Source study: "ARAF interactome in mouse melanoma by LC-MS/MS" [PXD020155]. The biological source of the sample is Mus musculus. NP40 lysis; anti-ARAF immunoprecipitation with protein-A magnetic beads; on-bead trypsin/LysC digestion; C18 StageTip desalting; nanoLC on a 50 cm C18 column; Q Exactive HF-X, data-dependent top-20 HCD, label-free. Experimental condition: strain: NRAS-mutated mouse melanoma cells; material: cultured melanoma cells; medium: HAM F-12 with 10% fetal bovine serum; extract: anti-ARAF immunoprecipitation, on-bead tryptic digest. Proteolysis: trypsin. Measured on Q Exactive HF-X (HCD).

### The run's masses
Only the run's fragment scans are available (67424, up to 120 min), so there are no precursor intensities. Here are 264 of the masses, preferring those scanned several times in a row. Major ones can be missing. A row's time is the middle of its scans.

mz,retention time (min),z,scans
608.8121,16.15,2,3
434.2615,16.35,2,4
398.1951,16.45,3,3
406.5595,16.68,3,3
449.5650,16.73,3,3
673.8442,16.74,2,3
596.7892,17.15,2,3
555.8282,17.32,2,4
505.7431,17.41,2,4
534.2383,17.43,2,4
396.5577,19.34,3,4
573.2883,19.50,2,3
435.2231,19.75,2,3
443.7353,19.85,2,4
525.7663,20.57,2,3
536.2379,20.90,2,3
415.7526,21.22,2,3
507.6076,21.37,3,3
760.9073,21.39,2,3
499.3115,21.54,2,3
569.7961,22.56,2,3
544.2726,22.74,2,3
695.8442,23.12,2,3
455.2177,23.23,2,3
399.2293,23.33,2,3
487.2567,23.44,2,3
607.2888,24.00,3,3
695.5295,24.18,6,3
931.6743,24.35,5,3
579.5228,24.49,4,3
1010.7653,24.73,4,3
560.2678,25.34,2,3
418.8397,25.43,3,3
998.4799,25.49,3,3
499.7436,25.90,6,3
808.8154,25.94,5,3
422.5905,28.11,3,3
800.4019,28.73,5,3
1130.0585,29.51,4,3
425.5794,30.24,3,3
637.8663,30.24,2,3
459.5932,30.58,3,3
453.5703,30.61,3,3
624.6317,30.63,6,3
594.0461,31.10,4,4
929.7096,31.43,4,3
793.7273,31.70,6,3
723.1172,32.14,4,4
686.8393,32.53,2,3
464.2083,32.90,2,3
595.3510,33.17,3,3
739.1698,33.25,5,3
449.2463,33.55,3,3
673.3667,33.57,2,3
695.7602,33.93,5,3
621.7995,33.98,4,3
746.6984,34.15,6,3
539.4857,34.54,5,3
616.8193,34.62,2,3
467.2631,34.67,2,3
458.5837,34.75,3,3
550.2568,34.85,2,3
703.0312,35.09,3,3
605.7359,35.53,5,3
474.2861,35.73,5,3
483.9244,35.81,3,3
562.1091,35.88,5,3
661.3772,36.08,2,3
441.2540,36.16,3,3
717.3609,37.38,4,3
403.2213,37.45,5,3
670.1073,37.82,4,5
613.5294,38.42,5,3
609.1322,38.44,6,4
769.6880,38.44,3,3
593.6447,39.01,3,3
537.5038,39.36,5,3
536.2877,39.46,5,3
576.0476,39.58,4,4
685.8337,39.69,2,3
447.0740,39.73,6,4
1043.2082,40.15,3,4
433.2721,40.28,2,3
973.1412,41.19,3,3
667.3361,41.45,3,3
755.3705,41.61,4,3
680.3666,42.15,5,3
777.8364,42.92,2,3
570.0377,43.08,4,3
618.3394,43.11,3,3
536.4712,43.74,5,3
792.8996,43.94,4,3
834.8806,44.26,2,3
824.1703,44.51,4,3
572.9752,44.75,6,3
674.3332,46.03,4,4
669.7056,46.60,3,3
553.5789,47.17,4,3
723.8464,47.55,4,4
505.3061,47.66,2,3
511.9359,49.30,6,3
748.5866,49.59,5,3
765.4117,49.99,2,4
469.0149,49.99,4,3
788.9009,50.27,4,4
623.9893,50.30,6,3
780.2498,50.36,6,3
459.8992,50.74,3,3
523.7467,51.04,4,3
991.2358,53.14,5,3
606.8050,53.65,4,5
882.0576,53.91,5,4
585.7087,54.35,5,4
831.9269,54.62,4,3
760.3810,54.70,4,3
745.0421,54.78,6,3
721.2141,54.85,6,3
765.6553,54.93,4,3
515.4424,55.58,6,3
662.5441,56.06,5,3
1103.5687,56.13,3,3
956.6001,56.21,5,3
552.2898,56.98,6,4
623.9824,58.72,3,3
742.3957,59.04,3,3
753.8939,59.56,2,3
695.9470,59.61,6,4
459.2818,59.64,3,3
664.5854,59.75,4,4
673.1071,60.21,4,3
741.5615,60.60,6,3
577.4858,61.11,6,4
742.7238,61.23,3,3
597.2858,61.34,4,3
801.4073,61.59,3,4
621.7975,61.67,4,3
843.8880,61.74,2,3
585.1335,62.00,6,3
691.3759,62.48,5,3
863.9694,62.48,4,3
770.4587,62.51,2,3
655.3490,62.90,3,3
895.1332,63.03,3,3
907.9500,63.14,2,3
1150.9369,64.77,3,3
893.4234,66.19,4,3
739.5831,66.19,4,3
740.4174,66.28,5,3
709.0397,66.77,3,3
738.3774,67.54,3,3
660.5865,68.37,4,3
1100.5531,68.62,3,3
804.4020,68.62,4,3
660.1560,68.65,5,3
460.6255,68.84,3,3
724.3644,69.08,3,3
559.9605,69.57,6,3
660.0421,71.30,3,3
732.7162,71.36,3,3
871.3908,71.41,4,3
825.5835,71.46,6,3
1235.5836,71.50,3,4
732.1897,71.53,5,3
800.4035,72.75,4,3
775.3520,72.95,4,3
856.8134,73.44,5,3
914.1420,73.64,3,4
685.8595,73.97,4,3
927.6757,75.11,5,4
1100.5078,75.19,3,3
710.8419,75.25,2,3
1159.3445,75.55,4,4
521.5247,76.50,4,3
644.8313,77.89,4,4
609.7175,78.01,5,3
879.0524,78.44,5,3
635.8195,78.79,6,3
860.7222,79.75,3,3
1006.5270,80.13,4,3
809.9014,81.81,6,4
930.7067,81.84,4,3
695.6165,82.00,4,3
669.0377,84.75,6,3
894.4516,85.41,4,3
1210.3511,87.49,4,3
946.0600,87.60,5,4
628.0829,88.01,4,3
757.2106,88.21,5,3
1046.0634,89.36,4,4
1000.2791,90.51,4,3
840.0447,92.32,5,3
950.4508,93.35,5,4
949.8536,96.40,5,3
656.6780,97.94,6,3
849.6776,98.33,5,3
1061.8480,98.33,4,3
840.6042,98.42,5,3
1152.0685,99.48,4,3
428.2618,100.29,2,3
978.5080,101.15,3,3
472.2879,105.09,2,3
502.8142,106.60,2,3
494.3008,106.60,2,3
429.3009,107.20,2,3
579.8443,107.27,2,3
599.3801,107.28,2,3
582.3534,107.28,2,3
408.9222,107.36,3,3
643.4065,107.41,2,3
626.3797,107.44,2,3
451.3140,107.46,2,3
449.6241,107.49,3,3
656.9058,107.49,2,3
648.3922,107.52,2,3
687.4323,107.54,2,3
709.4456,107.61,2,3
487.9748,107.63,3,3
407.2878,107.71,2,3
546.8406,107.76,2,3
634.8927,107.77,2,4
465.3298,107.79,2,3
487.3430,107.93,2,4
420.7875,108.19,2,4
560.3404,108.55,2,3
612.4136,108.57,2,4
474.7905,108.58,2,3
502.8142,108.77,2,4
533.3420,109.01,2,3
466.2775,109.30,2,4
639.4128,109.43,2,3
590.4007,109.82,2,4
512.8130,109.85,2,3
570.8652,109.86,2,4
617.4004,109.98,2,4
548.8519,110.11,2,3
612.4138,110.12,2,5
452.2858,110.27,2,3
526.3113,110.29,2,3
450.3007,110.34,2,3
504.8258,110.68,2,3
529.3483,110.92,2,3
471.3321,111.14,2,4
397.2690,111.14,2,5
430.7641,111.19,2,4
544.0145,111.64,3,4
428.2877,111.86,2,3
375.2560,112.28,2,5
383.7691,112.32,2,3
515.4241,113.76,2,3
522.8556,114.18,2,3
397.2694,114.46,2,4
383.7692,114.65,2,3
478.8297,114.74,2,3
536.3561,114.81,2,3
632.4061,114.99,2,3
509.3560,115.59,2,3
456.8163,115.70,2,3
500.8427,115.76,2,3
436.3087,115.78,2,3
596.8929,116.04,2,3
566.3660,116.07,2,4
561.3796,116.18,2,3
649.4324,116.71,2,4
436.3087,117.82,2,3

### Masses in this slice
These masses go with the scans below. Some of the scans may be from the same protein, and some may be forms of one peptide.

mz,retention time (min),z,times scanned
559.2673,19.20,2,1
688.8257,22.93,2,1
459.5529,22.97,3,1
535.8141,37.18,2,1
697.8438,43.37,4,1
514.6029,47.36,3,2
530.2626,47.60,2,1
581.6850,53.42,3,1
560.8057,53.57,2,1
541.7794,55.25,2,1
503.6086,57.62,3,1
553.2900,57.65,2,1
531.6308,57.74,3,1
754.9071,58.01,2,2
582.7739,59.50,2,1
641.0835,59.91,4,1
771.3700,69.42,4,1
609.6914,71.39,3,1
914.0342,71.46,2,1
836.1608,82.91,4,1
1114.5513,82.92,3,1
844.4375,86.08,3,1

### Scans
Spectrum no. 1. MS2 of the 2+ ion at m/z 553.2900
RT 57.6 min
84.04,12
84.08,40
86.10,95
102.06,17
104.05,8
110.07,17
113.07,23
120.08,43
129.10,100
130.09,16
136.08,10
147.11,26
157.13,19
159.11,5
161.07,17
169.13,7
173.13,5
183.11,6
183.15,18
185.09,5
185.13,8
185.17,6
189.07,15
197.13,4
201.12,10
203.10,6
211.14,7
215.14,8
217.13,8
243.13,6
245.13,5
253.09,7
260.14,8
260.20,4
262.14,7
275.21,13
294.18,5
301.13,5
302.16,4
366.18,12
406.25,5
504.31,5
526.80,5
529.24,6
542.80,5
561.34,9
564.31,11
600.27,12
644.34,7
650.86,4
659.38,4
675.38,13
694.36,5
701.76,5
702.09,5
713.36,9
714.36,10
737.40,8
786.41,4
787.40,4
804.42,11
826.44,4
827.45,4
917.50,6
Identified fragments:
y(1) +K	147.11
y(2) +L	260.20
y(4) +PF	504.31
y(5) +G	561.34
y(6) +N	675.38
y(7) +E	804.42
y(8) +I	917.50
b(2) +GM	189.07
b(3) +I	302.16
y(1)-H2O	129.10
y(1)-NH3	130.09
y(7)-H2O	786.41
y(7)-NH3	787.40
a(2)	161.07
immonium E-H2O	84.04
immonium K-NH3	84.08
immonium L/I	86.10
immonium E	102.06
immonium M	104.05
immonium F	120.08
Rank 1: GMIENGPFLK
Reliability: 99%

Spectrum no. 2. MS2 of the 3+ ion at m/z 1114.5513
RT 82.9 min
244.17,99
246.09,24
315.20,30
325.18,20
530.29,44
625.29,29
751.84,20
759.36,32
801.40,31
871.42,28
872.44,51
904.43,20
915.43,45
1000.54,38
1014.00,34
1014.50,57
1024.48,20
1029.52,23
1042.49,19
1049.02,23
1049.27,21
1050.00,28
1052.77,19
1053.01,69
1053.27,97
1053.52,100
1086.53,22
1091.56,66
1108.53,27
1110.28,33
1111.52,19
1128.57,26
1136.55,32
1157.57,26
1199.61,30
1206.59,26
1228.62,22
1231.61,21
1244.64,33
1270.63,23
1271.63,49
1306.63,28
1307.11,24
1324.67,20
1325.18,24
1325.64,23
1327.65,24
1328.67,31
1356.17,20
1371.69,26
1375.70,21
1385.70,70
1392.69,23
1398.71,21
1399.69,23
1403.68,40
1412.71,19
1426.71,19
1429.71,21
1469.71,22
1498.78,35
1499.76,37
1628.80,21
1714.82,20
Identified fragments:
y(7)	801.40
y(9) +LD	1029.52
y(10) +Q	1157.57
y(11) +N	1271.63
y(12) +Q	1399.69
y(21)++	1231.61
y(22)++ +W	1324.67
b(11)++	751.84
b(13) +VL	1714.82
b(14)++ +D	915.43
parent-H2O+++	1108.53
Rank 1: YNEWTWELRSHVLDLQNQLDNQIQNGK
Reliability: 90%

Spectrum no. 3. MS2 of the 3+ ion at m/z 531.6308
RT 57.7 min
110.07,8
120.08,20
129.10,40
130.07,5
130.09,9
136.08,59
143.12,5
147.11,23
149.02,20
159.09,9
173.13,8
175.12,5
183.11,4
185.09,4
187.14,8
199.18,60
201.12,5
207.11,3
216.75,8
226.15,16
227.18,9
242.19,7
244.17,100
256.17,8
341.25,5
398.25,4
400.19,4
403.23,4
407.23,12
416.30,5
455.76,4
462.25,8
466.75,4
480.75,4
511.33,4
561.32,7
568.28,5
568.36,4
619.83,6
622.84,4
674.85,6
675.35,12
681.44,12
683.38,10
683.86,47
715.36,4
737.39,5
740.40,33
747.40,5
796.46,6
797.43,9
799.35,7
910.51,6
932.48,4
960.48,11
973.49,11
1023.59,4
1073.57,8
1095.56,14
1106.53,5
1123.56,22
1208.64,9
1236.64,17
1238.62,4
Identified fragments:
y(1) +K	147.11
y(2) +P	244.17
y(3) +Y	407.23
y(10)++	619.83
y(11)++ +Q	683.86
y(12)++ +L	740.40
b(2) +LL	227.18
b(4) +QR	511.33
b(4)++	256.17
b(6) +LG	681.44
b(9) +LDN	1023.59
y(1)-H2O	129.10
y(1)-NH3	130.09
y(2)-H2O	226.15
y(11)-H2O++	674.85
y(11)-NH3++	675.35
a(2)	199.18
internal LQR	398.25
immonium Y	136.08
Rank 1: LLQRLGLDNYYPK
Reliability: 99%

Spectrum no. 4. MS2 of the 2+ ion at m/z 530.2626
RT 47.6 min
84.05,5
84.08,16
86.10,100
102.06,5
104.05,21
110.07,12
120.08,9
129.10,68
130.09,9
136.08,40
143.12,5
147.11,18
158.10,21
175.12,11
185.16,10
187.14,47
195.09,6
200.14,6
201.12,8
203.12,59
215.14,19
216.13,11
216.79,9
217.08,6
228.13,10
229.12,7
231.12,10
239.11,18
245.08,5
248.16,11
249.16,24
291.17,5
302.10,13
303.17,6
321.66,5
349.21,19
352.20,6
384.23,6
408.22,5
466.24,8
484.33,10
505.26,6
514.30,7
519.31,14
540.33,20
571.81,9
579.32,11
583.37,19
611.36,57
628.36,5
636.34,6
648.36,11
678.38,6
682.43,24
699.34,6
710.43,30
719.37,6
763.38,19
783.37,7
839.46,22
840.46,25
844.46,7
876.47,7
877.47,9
Identified fragments:
y(1) +K	147.11
y(3) +NF	408.22
y(5) +EV	636.34
y(6) +M[Oxidation]	783.37
y(1)-H2O	129.10
y(1)-NH3	130.09
y(6)-CH4SO	719.37
a(2)	249.16
immonium E-H2O	84.05
immonium K-NH3	84.08
immonium L/I	86.10
immonium E	102.06
immonium M	104.05
immonium F	120.08
immonium Y	136.08
Rank 1: YLM[Oxidation]EVNFK
Reliability: 99%

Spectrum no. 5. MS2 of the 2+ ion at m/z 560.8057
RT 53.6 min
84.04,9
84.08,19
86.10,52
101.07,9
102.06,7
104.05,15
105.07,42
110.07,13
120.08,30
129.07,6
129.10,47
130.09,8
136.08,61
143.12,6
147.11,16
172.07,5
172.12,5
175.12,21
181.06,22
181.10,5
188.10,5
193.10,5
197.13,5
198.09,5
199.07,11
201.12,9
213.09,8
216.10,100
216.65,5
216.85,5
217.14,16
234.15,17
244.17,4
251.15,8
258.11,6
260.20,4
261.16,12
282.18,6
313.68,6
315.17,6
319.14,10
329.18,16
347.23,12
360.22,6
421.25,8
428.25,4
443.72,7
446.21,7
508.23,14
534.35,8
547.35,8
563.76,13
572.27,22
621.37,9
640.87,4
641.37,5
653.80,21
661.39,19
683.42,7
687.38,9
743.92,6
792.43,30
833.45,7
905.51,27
Identified fragments:
y(1) +K	147.11
y(2) +S	234.15
y(3) +L	347.23
y(5) +SL	547.35
y(6) +N	661.39
y(7) +M	792.43
y(8) +I	905.51
b(2) +SQ	216.10
b(3) +I	329.18
y(1)-H2O	129.10
y(1)-NH3	130.09
b(2)-H2O	198.09
b(2)-NH3	199.07
a(2)	188.10
internal NSL	315.17
internal NSLL	428.25
internal IMNS	446.21
immonium Q-NH3	84.04
immonium K-NH3	84.08
immonium L/I	86.10
immonium Q	101.07
immonium M	104.05
Rank 1: SQIMNSLLSK
Reliability: 99%

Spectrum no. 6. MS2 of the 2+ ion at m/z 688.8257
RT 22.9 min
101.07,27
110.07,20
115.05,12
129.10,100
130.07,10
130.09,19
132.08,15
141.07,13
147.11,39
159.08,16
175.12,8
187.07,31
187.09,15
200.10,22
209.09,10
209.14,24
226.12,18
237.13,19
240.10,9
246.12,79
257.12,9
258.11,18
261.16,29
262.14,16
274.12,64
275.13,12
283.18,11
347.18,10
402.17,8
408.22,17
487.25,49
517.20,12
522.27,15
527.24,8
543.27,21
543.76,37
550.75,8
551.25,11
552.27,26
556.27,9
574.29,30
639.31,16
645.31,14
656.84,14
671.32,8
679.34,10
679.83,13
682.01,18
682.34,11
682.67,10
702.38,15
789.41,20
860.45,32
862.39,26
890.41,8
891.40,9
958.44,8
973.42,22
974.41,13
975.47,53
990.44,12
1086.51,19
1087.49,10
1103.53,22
Identified fragments:
y(1) +K	147.11
y(2) +D	262.14
y(4) +PQ	487.25
y(5) +S	574.29
y(6) +K	702.38
y(7) +S	789.41
y(8) +A	860.45
y(9) +D	975.47
y(10) +Q	1103.53
y(10)++	552.27
y(11)++ +W	645.31
b(2) +SW	274.12
b(3) +Q	402.17
b(4) +D	517.20
b(8)	890.41
y(1)-H2O	129.10
y(1)-NH3	130.09
y(5)-H2O	556.27
y(9)-NH3	958.44
y(10)-NH3	1086.51
y(10)-H2O++	543.27
y(10)-NH3++	543.76
a(2)	246.12
parent-H2O++	679.83
internal AS-H2O	141.07
internal AS	159.08
internal DA	187.07
internal PQ	226.12
immonium Q	101.07
b(8) 13C	891.40
Rank 1: SWQDASKSPQDK
Reliability: 99%

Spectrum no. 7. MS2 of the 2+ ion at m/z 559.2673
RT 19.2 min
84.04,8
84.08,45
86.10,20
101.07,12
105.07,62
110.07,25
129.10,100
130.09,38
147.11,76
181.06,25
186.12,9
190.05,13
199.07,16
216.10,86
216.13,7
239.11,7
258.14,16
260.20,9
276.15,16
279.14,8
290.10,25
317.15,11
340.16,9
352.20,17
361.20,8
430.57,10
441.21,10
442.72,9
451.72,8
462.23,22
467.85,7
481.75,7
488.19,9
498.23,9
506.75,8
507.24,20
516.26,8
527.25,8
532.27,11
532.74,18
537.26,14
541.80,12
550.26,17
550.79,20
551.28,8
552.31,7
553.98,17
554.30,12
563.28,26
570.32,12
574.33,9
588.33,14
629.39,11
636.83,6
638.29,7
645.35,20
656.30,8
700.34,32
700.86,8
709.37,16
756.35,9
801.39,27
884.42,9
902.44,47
Identified fragments:
y(1) +K	147.11
y(2) +E	276.15
y(3) +W	462.23
y(4) +T	563.28
y(5) +H	700.34
y(6) +T	801.39
y(7) +T	902.44
y(7)++	451.72
b(2) +SQ	216.10
b(3) +T	317.15
b(6) +THT	656.30
y(1)-H2O	129.10
y(1)-NH3	130.09
y(2)-H2O	258.14
y(7)-H2O	884.42
y(7)-H2O++	442.72
y(8)-H2O++	506.75
y(8)-NH3++	507.24
b(2)-NH3	199.07
b(6)-H2O	638.29
parent-H2O++	550.26
internal TH	239.11
internal TTH	340.16
internal TTHT	441.21
immonium E-H2O	84.04
immonium K-NH3	84.08
immonium Q	101.07
immonium H	110.07
Rank 1: SQTTHTWEK
Reliability: 99%

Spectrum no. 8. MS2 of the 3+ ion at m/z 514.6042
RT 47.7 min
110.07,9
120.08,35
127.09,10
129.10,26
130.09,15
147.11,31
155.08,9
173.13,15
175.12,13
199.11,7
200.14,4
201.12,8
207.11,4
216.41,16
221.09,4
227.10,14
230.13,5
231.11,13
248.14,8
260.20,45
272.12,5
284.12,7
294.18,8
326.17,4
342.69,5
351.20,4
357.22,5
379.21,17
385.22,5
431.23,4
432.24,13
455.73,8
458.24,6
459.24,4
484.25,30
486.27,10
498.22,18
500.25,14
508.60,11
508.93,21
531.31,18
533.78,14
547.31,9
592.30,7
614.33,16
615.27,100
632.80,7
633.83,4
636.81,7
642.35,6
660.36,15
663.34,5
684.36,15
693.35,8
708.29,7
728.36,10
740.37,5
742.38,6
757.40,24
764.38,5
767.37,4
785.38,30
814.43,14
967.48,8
Identified fragments:
y(1) +K	147.11
y(2) +I	260.20
y(5) +GTE	547.31
y(6) +H	684.36
y(6)++	342.69
y(8)++ +PE	455.73
y(9) +G	967.48
y(9)++	484.25
y(10)++ +V	533.78
y(12)++ +SL	633.83
y(1)-H2O	129.10
y(1)-NH3	130.09
b(4)-H2O	458.24
b(6)-H2O	614.33
b(12)-H2O++	632.80
a(2)	248.14
parent-H2O+++	508.60
parent-NH3+++	508.93
internal GPE	284.12
internal SLVG	357.22
immonium H	110.07
immonium F	120.08
Rank 1: QFSLVGPEHGTEIK
Reliability: 99%

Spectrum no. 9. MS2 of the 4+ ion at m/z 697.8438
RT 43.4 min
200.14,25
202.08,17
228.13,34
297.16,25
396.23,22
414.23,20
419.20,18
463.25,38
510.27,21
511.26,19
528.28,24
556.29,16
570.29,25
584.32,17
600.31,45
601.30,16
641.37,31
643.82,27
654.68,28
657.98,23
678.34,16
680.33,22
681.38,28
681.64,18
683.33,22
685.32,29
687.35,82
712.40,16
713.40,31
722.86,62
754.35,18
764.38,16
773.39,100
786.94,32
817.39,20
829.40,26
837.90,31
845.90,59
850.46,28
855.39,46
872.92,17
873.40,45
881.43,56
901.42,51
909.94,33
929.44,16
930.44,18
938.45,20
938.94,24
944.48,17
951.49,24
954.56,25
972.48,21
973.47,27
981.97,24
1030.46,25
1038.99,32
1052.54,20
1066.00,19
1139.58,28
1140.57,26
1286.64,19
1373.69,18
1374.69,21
Identified fragments:
y(4)	463.25
y(5) +H	600.31
y(6) +L	713.40
y(7) +H	850.46
y(8) +T	951.49
y(9) +T	1052.54
y(10) +S	1139.58
y(10)++	570.29
y(11) +F	1286.64
y(11)++	643.82
y(12) +S	1373.69
y(12)++	687.35
y(13)++ +A	722.86
y(14)++ +T	773.39
y(15)++ +E	837.90
y(16)++ +S	881.43
y(17)++ +N	938.45
y(18)++ +S	981.97
y(19)++ +N	1038.99
y(21)+++ +IA	754.35
b(3) +VGA	228.13
b(5) +SV	414.23
b(6) +N	528.28
b(7) +I	641.37
b(8) +A	712.40
y(12)-H2O++	678.34
y(14)-H2O++	764.38
y(15)-NH3++	829.40
y(16)-NH3++	872.92
y(17)-H2O++	929.44
y(19)-NH3++	1030.46
y(20)-NH3++	1066.00
b(4)-H2O	297.16
b(5)-H2O	396.23
b(6)-H2O	510.27
b(6)-NH3	511.26
a(3)	200.14
internal NS	202.08
y(12) 13C	1374.69
Rank 1: VGASVNIANSNSETASFSTTHLHSQTK
Reliability: 99%

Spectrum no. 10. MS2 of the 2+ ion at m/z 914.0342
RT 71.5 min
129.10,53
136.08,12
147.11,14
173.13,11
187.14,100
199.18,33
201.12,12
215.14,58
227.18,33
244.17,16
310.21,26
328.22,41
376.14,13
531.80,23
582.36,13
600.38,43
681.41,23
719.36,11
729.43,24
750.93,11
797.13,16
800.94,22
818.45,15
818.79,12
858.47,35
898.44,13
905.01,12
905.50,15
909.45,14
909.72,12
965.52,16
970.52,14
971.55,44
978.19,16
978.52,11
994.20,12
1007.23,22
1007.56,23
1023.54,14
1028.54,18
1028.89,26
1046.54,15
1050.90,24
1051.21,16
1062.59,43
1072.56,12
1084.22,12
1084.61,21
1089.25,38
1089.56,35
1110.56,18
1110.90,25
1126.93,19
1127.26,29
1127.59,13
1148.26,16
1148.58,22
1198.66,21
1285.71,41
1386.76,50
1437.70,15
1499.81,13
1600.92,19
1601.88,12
Identified fragments:
y(1) +K	147.11
y(5)	600.38
y(6) +E	729.43
y(7) +E	858.47
y(8) +L	971.55
y(10) +NL	1198.66
y(11) +S	1285.71
y(12) +T	1386.76
y(14)++ +TL	800.94
b(2) +IL	227.18
b(3) +T	328.22
y(1)-H2O	129.10
b(3)-H2O	310.21
a(2)	199.18
Rank 1: ILTLTSNLLEEPLSRK
Reliability: 99%

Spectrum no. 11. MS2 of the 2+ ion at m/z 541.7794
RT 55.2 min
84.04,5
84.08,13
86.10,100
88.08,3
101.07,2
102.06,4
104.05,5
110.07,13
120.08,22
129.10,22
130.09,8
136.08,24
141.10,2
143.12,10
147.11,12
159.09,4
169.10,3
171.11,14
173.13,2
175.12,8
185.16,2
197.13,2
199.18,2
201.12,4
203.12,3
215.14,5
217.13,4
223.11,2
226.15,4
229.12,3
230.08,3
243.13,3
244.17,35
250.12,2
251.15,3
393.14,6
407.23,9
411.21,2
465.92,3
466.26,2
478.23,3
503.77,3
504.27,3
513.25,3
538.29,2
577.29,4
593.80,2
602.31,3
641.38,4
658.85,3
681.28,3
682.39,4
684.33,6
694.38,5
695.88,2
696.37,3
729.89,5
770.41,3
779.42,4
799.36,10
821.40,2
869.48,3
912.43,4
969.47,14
Relative to scan 3, this peptide measures about 510.33 Da lighter. The peaks in common include that scan's y(1), y(2) and y(3). Moved by the same mass: scan 3's b(6) to 171.11 (b(2) here).
Identified fragments:
y(1) +K	147.11
y(2) +P	244.17
y(3) +Y	407.23
y(5) +NY	684.33
y(6) +D	799.36
y(8) +GL	969.47
b(2) +LG	171.11
y(1)-H2O	129.10
y(1)-NH3	130.09
y(2)-H2O	226.15
a(2)	143.12
internal LD-CO	201.12
internal LD	229.12
internal DN	230.08
internal DNY	393.14
immonium K-NH3	84.08
immonium L/I	86.10
immonium Y	136.08
Rank 1: LGLDNYYPK
Reliability: 99%

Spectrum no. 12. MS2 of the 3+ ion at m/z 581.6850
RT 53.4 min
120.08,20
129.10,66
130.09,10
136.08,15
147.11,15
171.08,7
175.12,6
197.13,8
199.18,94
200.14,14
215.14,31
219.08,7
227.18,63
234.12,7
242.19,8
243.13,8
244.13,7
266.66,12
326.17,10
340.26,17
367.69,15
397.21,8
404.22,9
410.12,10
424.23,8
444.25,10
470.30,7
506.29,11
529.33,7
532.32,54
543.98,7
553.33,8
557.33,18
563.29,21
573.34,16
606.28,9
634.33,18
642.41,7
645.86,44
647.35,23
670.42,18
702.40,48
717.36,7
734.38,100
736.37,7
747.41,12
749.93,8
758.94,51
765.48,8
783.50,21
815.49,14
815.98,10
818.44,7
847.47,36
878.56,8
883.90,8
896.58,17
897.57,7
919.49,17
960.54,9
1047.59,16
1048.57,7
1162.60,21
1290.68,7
Identified fragments:
y(1) +K	147.11
y(4) +TRQ	532.32
y(4)++	266.66
y(5) +D	647.35
y(6) +S	734.38
y(6)++	367.69
y(7) +I	847.47
y(7)++	424.23
y(9) +SL	1047.59
y(10) +D	1162.60
y(11)++ +K	645.86
y(12)++ +L	702.40
y(13)++ +I	758.94
y(13)+++	506.29
y(14)++ +L	815.49
b(2) +LL	227.18
b(3) +I	340.26
b(7)	783.50
b(8) +L	896.58
y(1)-H2O	129.10
y(1)-NH3	130.09
y(6)-NH3	717.36
b(7)-H2O	765.48
a(2)	199.18
internal LK	242.19
internal KD	244.13
internal LKDS	444.25
internal ILKD	470.30
Rank 1: LLILKDSLISDTRQK
Reliability: 99%

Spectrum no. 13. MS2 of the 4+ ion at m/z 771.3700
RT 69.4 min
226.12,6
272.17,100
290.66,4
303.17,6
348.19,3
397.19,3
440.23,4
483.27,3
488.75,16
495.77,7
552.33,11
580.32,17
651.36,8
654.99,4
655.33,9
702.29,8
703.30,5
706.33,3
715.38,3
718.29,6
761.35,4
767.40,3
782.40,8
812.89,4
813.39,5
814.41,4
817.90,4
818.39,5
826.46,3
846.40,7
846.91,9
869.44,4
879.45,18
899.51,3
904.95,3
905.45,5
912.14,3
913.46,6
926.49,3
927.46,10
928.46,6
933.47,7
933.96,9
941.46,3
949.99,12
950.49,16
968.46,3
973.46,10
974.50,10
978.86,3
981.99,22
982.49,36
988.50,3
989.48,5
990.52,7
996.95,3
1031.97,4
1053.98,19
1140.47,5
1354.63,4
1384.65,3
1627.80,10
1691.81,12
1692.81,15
Identified fragments:
y(2) +PR	272.17
y(4) +PN	483.27
y(5) +P	580.32
y(5)++	290.66
y(6) +A	651.36
y(7) +M	782.40
y(8) +P	879.45
y(8)++	440.23
y(9)++ +P	488.75
b(11)	1384.65
b(12)++ +H	761.35
b(13)++ +L	817.90
b(15)++ +WD	968.46
b(16)++ +G	996.95
b(17)++ +N	1053.98
y(18)-NH3++	1031.97
internal PPMA	397.19
b(13)++ 13C	818.39
Rank 1: FDANRHVYYFAHLWDGNPPMAPPNPR
Reliability: 90%

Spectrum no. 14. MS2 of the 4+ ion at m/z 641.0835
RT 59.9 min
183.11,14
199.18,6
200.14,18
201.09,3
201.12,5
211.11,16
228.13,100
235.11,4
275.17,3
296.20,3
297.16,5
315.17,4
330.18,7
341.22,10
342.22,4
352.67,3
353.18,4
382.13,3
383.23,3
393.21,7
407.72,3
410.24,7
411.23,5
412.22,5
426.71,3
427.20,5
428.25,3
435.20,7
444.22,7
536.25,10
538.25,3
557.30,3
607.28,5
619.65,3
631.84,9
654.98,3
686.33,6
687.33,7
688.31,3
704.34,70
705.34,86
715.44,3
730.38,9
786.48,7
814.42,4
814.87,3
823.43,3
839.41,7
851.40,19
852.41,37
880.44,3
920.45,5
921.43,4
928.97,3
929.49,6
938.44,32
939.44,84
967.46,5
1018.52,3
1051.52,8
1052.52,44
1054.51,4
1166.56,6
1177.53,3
Identified fragments:
y(8)	1018.52
y(12)++	730.38
y(14)++ +SV	823.43
y(15)++ +N	880.44
y(16)++ +P	928.97
y(16)+++	619.65
y(14)-H2O++	814.42
y(16)-NH3++	920.45
b(6)-NH3	687.33
a(2)	199.18
Rank 1: LLDFSQPNSVAELQETPREMKK picked at isotope +1
Reliability: 50%

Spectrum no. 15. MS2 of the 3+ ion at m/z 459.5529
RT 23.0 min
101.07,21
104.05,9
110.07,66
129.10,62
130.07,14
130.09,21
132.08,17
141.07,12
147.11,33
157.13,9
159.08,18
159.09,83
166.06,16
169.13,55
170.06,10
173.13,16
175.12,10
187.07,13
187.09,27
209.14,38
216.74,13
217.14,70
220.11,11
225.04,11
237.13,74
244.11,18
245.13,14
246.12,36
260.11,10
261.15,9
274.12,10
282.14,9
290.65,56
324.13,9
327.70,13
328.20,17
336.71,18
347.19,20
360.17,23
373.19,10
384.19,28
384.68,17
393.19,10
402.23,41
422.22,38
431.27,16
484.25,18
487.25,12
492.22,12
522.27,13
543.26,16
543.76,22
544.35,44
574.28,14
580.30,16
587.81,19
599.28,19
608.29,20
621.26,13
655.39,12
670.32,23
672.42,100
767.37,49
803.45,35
The same neutral mass as scan 6, in a different charge state and at about the same time. Recurring here: that scan's b(2), y(1), y(4) and y(5).
Identified fragments:
y(1) +K	147.11
y(4) +PQD	487.25
y(5) +S	574.28
b(2) +SW	274.12
y(1)-H2O	129.10
y(1)-NH3	130.09
y(3)-NH3++	187.09
y(8)-NH3++	422.22
y(10)-H2O++	543.26
y(10)-NH3++	543.76
a(2)	246.12
immonium Q	101.07
immonium W	159.09
Rank 1: SWQDASKSPQDK
Reliability: 90%

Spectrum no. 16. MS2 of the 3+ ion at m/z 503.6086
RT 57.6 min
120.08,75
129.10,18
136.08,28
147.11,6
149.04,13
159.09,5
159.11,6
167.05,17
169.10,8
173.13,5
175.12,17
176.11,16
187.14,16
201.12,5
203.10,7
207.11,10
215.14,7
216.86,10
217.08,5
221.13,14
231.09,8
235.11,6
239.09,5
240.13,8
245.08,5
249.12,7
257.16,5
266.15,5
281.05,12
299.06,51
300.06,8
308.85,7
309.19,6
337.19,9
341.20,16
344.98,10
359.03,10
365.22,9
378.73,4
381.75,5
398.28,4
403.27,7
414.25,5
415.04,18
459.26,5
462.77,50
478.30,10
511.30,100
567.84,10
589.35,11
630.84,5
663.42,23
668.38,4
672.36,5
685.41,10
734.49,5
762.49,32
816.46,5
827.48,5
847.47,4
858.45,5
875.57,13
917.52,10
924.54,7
Identified fragments:
y(1) +K	147.11
y(3) +KQ	403.27
y(4) +W	589.35
y(6) +NI	816.46
y(7) +T	917.52
y(7)++	459.26
y(10)++ +ETL	630.84
b(2) +FT	249.12
y(1)-H2O	129.10
y(2)-H2O	257.16
y(5)-NH3	685.41
y(11)-H2O++	672.36
a(2)	221.13
immonium F	120.08
immonium W	159.09
Rank 1: FTETLTNIWKQK
Reliability: 99%
Probably co-isolated: LGKVPPAVIIPPAAPLSGRR, 4+, precursor 503.07. Ions: y(1) 175.12, b(4) 398.28, b(7) 663.42, b(8) 762.49, y(8) 827.48, b(9) 875.57, y(9) 924.54

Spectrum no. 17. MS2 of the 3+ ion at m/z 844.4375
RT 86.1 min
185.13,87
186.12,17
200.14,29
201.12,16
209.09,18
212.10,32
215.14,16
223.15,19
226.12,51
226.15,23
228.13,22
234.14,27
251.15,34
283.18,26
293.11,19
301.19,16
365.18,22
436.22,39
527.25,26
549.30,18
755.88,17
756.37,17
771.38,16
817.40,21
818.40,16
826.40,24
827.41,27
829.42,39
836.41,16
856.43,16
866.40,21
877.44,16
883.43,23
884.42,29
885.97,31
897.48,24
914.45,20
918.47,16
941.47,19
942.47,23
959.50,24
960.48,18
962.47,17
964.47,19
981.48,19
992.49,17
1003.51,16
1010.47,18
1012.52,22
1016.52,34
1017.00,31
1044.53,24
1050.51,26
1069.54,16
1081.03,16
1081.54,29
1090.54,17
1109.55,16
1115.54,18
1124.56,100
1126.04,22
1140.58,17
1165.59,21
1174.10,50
Identified fragments:
y(2) +SK	234.14
y(3) +M	365.18
y(4) +A	436.22
y(5) +I	549.30
y(13)++	755.88
y(14)++ +F	829.42
y(15)++ +I	885.97
y(16)++ +F	959.50
y(17)++ +N	1016.52
y(18)++ +E	1081.03
y(19)++ +S	1124.56
y(20)++ +V	1174.10
b(2) +AL	185.13
b(16)++	942.47
y(15)-NH3++	877.44
y(19)-H2O++	1115.54
y(20)-NH3++	1165.59
b(9)-H2O	1003.51
b(10)-H2O	1090.54
b(20)-H2O++	1140.58
y(13)++ 13C	756.37
y(18)++ 13C	1081.54
Rank 1: ALVSENFIFSFRNTQEVIAMSK
Reliability: 99%

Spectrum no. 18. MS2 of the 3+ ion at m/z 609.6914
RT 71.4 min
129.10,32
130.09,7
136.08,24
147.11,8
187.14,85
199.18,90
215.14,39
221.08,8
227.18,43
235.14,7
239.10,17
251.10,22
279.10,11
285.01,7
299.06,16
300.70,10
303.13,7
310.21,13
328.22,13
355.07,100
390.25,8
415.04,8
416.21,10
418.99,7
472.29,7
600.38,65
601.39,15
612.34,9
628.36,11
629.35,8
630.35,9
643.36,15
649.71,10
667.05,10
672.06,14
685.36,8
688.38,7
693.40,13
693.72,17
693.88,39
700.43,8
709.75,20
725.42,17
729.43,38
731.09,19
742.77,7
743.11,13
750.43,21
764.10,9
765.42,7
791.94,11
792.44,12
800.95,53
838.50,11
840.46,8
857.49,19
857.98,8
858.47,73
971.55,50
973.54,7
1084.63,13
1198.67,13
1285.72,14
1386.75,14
The same neutral mass as scan 10, in a different charge state and at about the same time. The peaks in common include scan 10's y(5), y(6), y(7), y(8), y(10), y(11), y(12) and y(14)++.
Identified fragments:
y(1) +K	147.11
y(3) +SR	390.25
y(5) +PL	600.38
y(5)++	300.70
y(6) +E	729.43
y(7) +E	858.47
y(8) +L	971.55
y(9) +L	1084.63
y(10) +N	1198.67
y(11) +S	1285.72
y(11)++	643.36
y(12) +T	1386.75
y(12)++	693.88
y(13)++ +L	750.43
y(14)++ +T	800.95
y(15)++ +L	857.49
b(2) +IL	227.18
b(3) +T	328.22
y(1)-H2O	129.10
y(1)-NH3	130.09
y(7)-H2O	840.46
y(14)-H2O++	791.94
b(3)-H2O	310.21
b(7)-H2O	725.42
b(8)-H2O	838.50
a(2)	199.18
internal LT-CO	187.14
internal LT	215.14
internal TSN	303.13
internal LTSN	416.21
y(14)-H2O++ 13C	792.44
Rank 1: ILTLTSNLLEEPLSRK
Reliability: 99%

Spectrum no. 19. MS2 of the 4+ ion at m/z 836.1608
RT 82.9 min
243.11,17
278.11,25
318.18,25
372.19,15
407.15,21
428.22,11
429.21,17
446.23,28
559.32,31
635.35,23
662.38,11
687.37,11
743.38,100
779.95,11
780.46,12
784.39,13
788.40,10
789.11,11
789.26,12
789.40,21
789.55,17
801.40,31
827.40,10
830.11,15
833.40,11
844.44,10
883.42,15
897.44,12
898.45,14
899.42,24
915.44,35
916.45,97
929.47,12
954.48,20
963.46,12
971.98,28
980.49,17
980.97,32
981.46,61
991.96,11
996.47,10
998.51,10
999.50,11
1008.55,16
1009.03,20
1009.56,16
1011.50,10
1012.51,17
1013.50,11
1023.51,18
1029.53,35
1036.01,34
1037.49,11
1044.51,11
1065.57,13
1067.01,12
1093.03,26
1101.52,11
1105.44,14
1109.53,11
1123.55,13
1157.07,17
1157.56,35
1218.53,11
Identified fragments:
y(3) +NGK	318.18
y(4) +Q	446.23
y(5) +I	559.32
y(6) +Q	687.37
y(8) +DN	916.45
y(9) +L	1029.53
b(2) +YN	278.11
b(3) +E	407.15
b(14)++	915.44
b(15)++ +L	971.98
b(16)++ +Q	1036.01
b(17)++ +N	1093.03
b(18)++ +Q	1157.07
y(4)-H2O	428.22
y(4)-NH3	429.21
y(7)-NH3	784.39
y(8)-H2O	898.45
y(8)-NH3	899.42
y(9)-NH3	1012.51
y(17)-NH3++	980.49
y(18)-H2O++	1023.51
b(8)-NH3	1105.44
b(15)-NH3++	963.46
internal QN	243.11
Rank 1: YNEWTWELRSHVLDLQNQLDNQIQNGK
Reliability: 90%

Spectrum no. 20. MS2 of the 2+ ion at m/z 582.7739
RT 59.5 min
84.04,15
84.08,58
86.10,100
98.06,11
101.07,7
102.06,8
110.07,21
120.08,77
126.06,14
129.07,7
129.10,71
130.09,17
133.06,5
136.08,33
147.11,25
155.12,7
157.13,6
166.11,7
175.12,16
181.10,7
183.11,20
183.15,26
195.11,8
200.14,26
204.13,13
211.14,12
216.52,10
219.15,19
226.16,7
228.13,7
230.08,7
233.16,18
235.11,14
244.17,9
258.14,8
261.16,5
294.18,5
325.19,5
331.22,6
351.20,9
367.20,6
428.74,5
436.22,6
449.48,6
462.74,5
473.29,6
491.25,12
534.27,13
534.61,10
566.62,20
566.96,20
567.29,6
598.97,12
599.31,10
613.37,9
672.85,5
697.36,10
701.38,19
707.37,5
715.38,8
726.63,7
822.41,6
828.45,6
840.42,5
Identified fragments:
y(1) +K	147.11
y(2) +F	294.18
y(1)-H2O	129.10
y(1)-NH3	130.09
immonium K-NH3	84.08
immonium F	120.08
Rank 1: KDDFFMSFK
Reliability: 90%

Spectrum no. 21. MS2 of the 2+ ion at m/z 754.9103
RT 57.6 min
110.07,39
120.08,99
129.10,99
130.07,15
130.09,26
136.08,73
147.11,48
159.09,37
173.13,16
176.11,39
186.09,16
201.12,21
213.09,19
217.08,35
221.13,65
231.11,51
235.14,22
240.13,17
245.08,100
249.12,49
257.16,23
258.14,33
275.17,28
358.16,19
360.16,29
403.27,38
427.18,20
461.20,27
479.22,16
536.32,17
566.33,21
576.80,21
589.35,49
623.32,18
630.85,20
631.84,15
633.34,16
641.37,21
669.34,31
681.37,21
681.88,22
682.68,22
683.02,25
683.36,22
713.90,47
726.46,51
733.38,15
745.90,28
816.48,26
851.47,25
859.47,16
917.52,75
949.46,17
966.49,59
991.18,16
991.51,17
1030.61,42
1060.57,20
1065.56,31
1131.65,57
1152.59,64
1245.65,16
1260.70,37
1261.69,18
Same neutral mass as scan 16, at another charge and at about the same time. The peaks in common include that scan's b(2), y(1), y(3), y(4), y(6), y(7) and y(10)++.
Identified fragments:
y(1) +K	147.11
y(2) +Q	275.17
y(3) +K	403.27
y(4) +W	589.35
y(6) +NI	816.48
y(7) +T	917.52
y(8) +L	1030.61
y(9) +T	1131.65
y(9)++	566.33
y(10) +E	1260.70
y(10)++	630.85
y(11)++ +T	681.37
b(2) +FT	249.12
b(4) +ET	479.22
y(1)-H2O	129.10
y(1)-NH3	130.09
y(2)-H2O	257.16
y(2)-NH3	258.14
b(2)-H2O	231.11
b(3)-H2O	360.16
b(4)-H2O	461.20
a(2)	221.13
parent-H2O++	745.90
immonium F	120.08
immonium W	159.09
y(11)++ 13C	681.88
Rank 1: FTETLTNIWKQK
Reliability: 99%
Probably co-isolated: DEISVDSLDFNKK, 2+, precursor 755.37. Ions: b(2) 245.08, b(3) 358.16, y(4) 536.32, y(7) 851.47, y(8) 966.49, y(9) 1065.56, y(10) 1152.59

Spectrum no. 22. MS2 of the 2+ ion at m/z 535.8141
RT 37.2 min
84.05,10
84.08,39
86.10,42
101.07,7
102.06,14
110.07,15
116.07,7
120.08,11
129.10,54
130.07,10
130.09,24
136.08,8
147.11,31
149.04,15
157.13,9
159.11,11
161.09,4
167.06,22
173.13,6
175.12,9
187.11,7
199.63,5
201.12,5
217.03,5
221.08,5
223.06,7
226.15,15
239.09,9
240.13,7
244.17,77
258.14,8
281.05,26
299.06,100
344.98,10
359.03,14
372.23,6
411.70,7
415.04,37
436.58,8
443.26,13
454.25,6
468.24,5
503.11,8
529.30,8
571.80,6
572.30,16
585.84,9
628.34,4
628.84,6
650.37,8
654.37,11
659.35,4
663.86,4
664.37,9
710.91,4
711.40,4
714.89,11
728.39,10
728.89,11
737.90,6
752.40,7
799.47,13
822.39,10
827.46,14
Identified fragments:
y(1) +K	147.11
y(2) +P	244.17
b(6)	728.39
b(7) +V	827.46
y(1)-H2O	129.10
y(1)-NH3	130.09
y(2)-H2O	226.15
b(8)-NH3++	454.25
a(7)	799.47
immonium E-H2O	84.05
immonium K-NH3	84.08
immonium L/I	86.10
immonium E	102.06
Rank 1: REELLSVPK
Reliability: 90%

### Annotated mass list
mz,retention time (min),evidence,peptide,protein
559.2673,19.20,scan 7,SQTTHTWEK,Gvin1
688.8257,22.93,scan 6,SWQDASKSPQDK,Gvin1
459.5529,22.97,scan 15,SWQDASKSPQDK,Gvin1
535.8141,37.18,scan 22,REELLSVPK,Gvin1
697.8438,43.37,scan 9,VGASVNIANSNSETASFSTTHLHSQTK,Gvin1
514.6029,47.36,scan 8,QFSLVGPEHGTEIK,Gvin1
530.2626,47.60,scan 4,YLM[Oxidation]EVNFK,Gvin1
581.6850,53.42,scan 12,LLILKDSLISDTRQK,Gvin1
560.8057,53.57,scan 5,SQIMNSLLSK,Gvin1
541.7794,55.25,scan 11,LGLDNYYPK,Gvin1
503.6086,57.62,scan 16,FTETLTNIWKQK,Gvin1
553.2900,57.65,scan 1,GMIENGPFLK,Gvin1
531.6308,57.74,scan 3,LLQRLGLDNYYPK,Gvin1
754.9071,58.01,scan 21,FTETLTNIWKQK,Gvin1
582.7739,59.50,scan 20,KDDFFMSFK,Gvin1
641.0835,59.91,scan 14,LLDFSQPNSVAELQETPREMKK picked at isotope +1 (uncertain),"Gvin1, if the peptide is right"
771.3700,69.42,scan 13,FDANRHVYYFAHLWDGNPPMAPPNPR,Gvin1
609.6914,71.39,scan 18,ILTLTSNLLEEPLSRK,Gvin1
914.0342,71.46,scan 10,ILTLTSNLLEEPLSRK,Gvin1
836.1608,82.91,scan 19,YNEWTWELRSHVLDLQNQLDNQIQNGK,Gvin1
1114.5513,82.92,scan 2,YNEWTWELRSHVLDLQNQLDNQIQNGK,Gvin1
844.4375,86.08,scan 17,ALVSENFIFSFRNTQEVIAMSK,Gvin1

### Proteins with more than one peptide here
- Scans 1, 2, 3, 4, 5, 6, 7, 8, 9, 10, 11, 12, 13, 15, 16, 17, 18, 19, 20, 21 and 22: 17 peptides of Interferon-induced very large GTPase 1 (Gvin1, Q80SU7). These scans cover residues 64-72, 207-229, 407-433, 652-659, 858-880, 1030-1041, 1072-1081, 1666-1691, 1731-1752, 1757-1799, 1831-1845, 1988-1999 and 2070-2078 of its 2427 residues. Scan 14 may belong here too.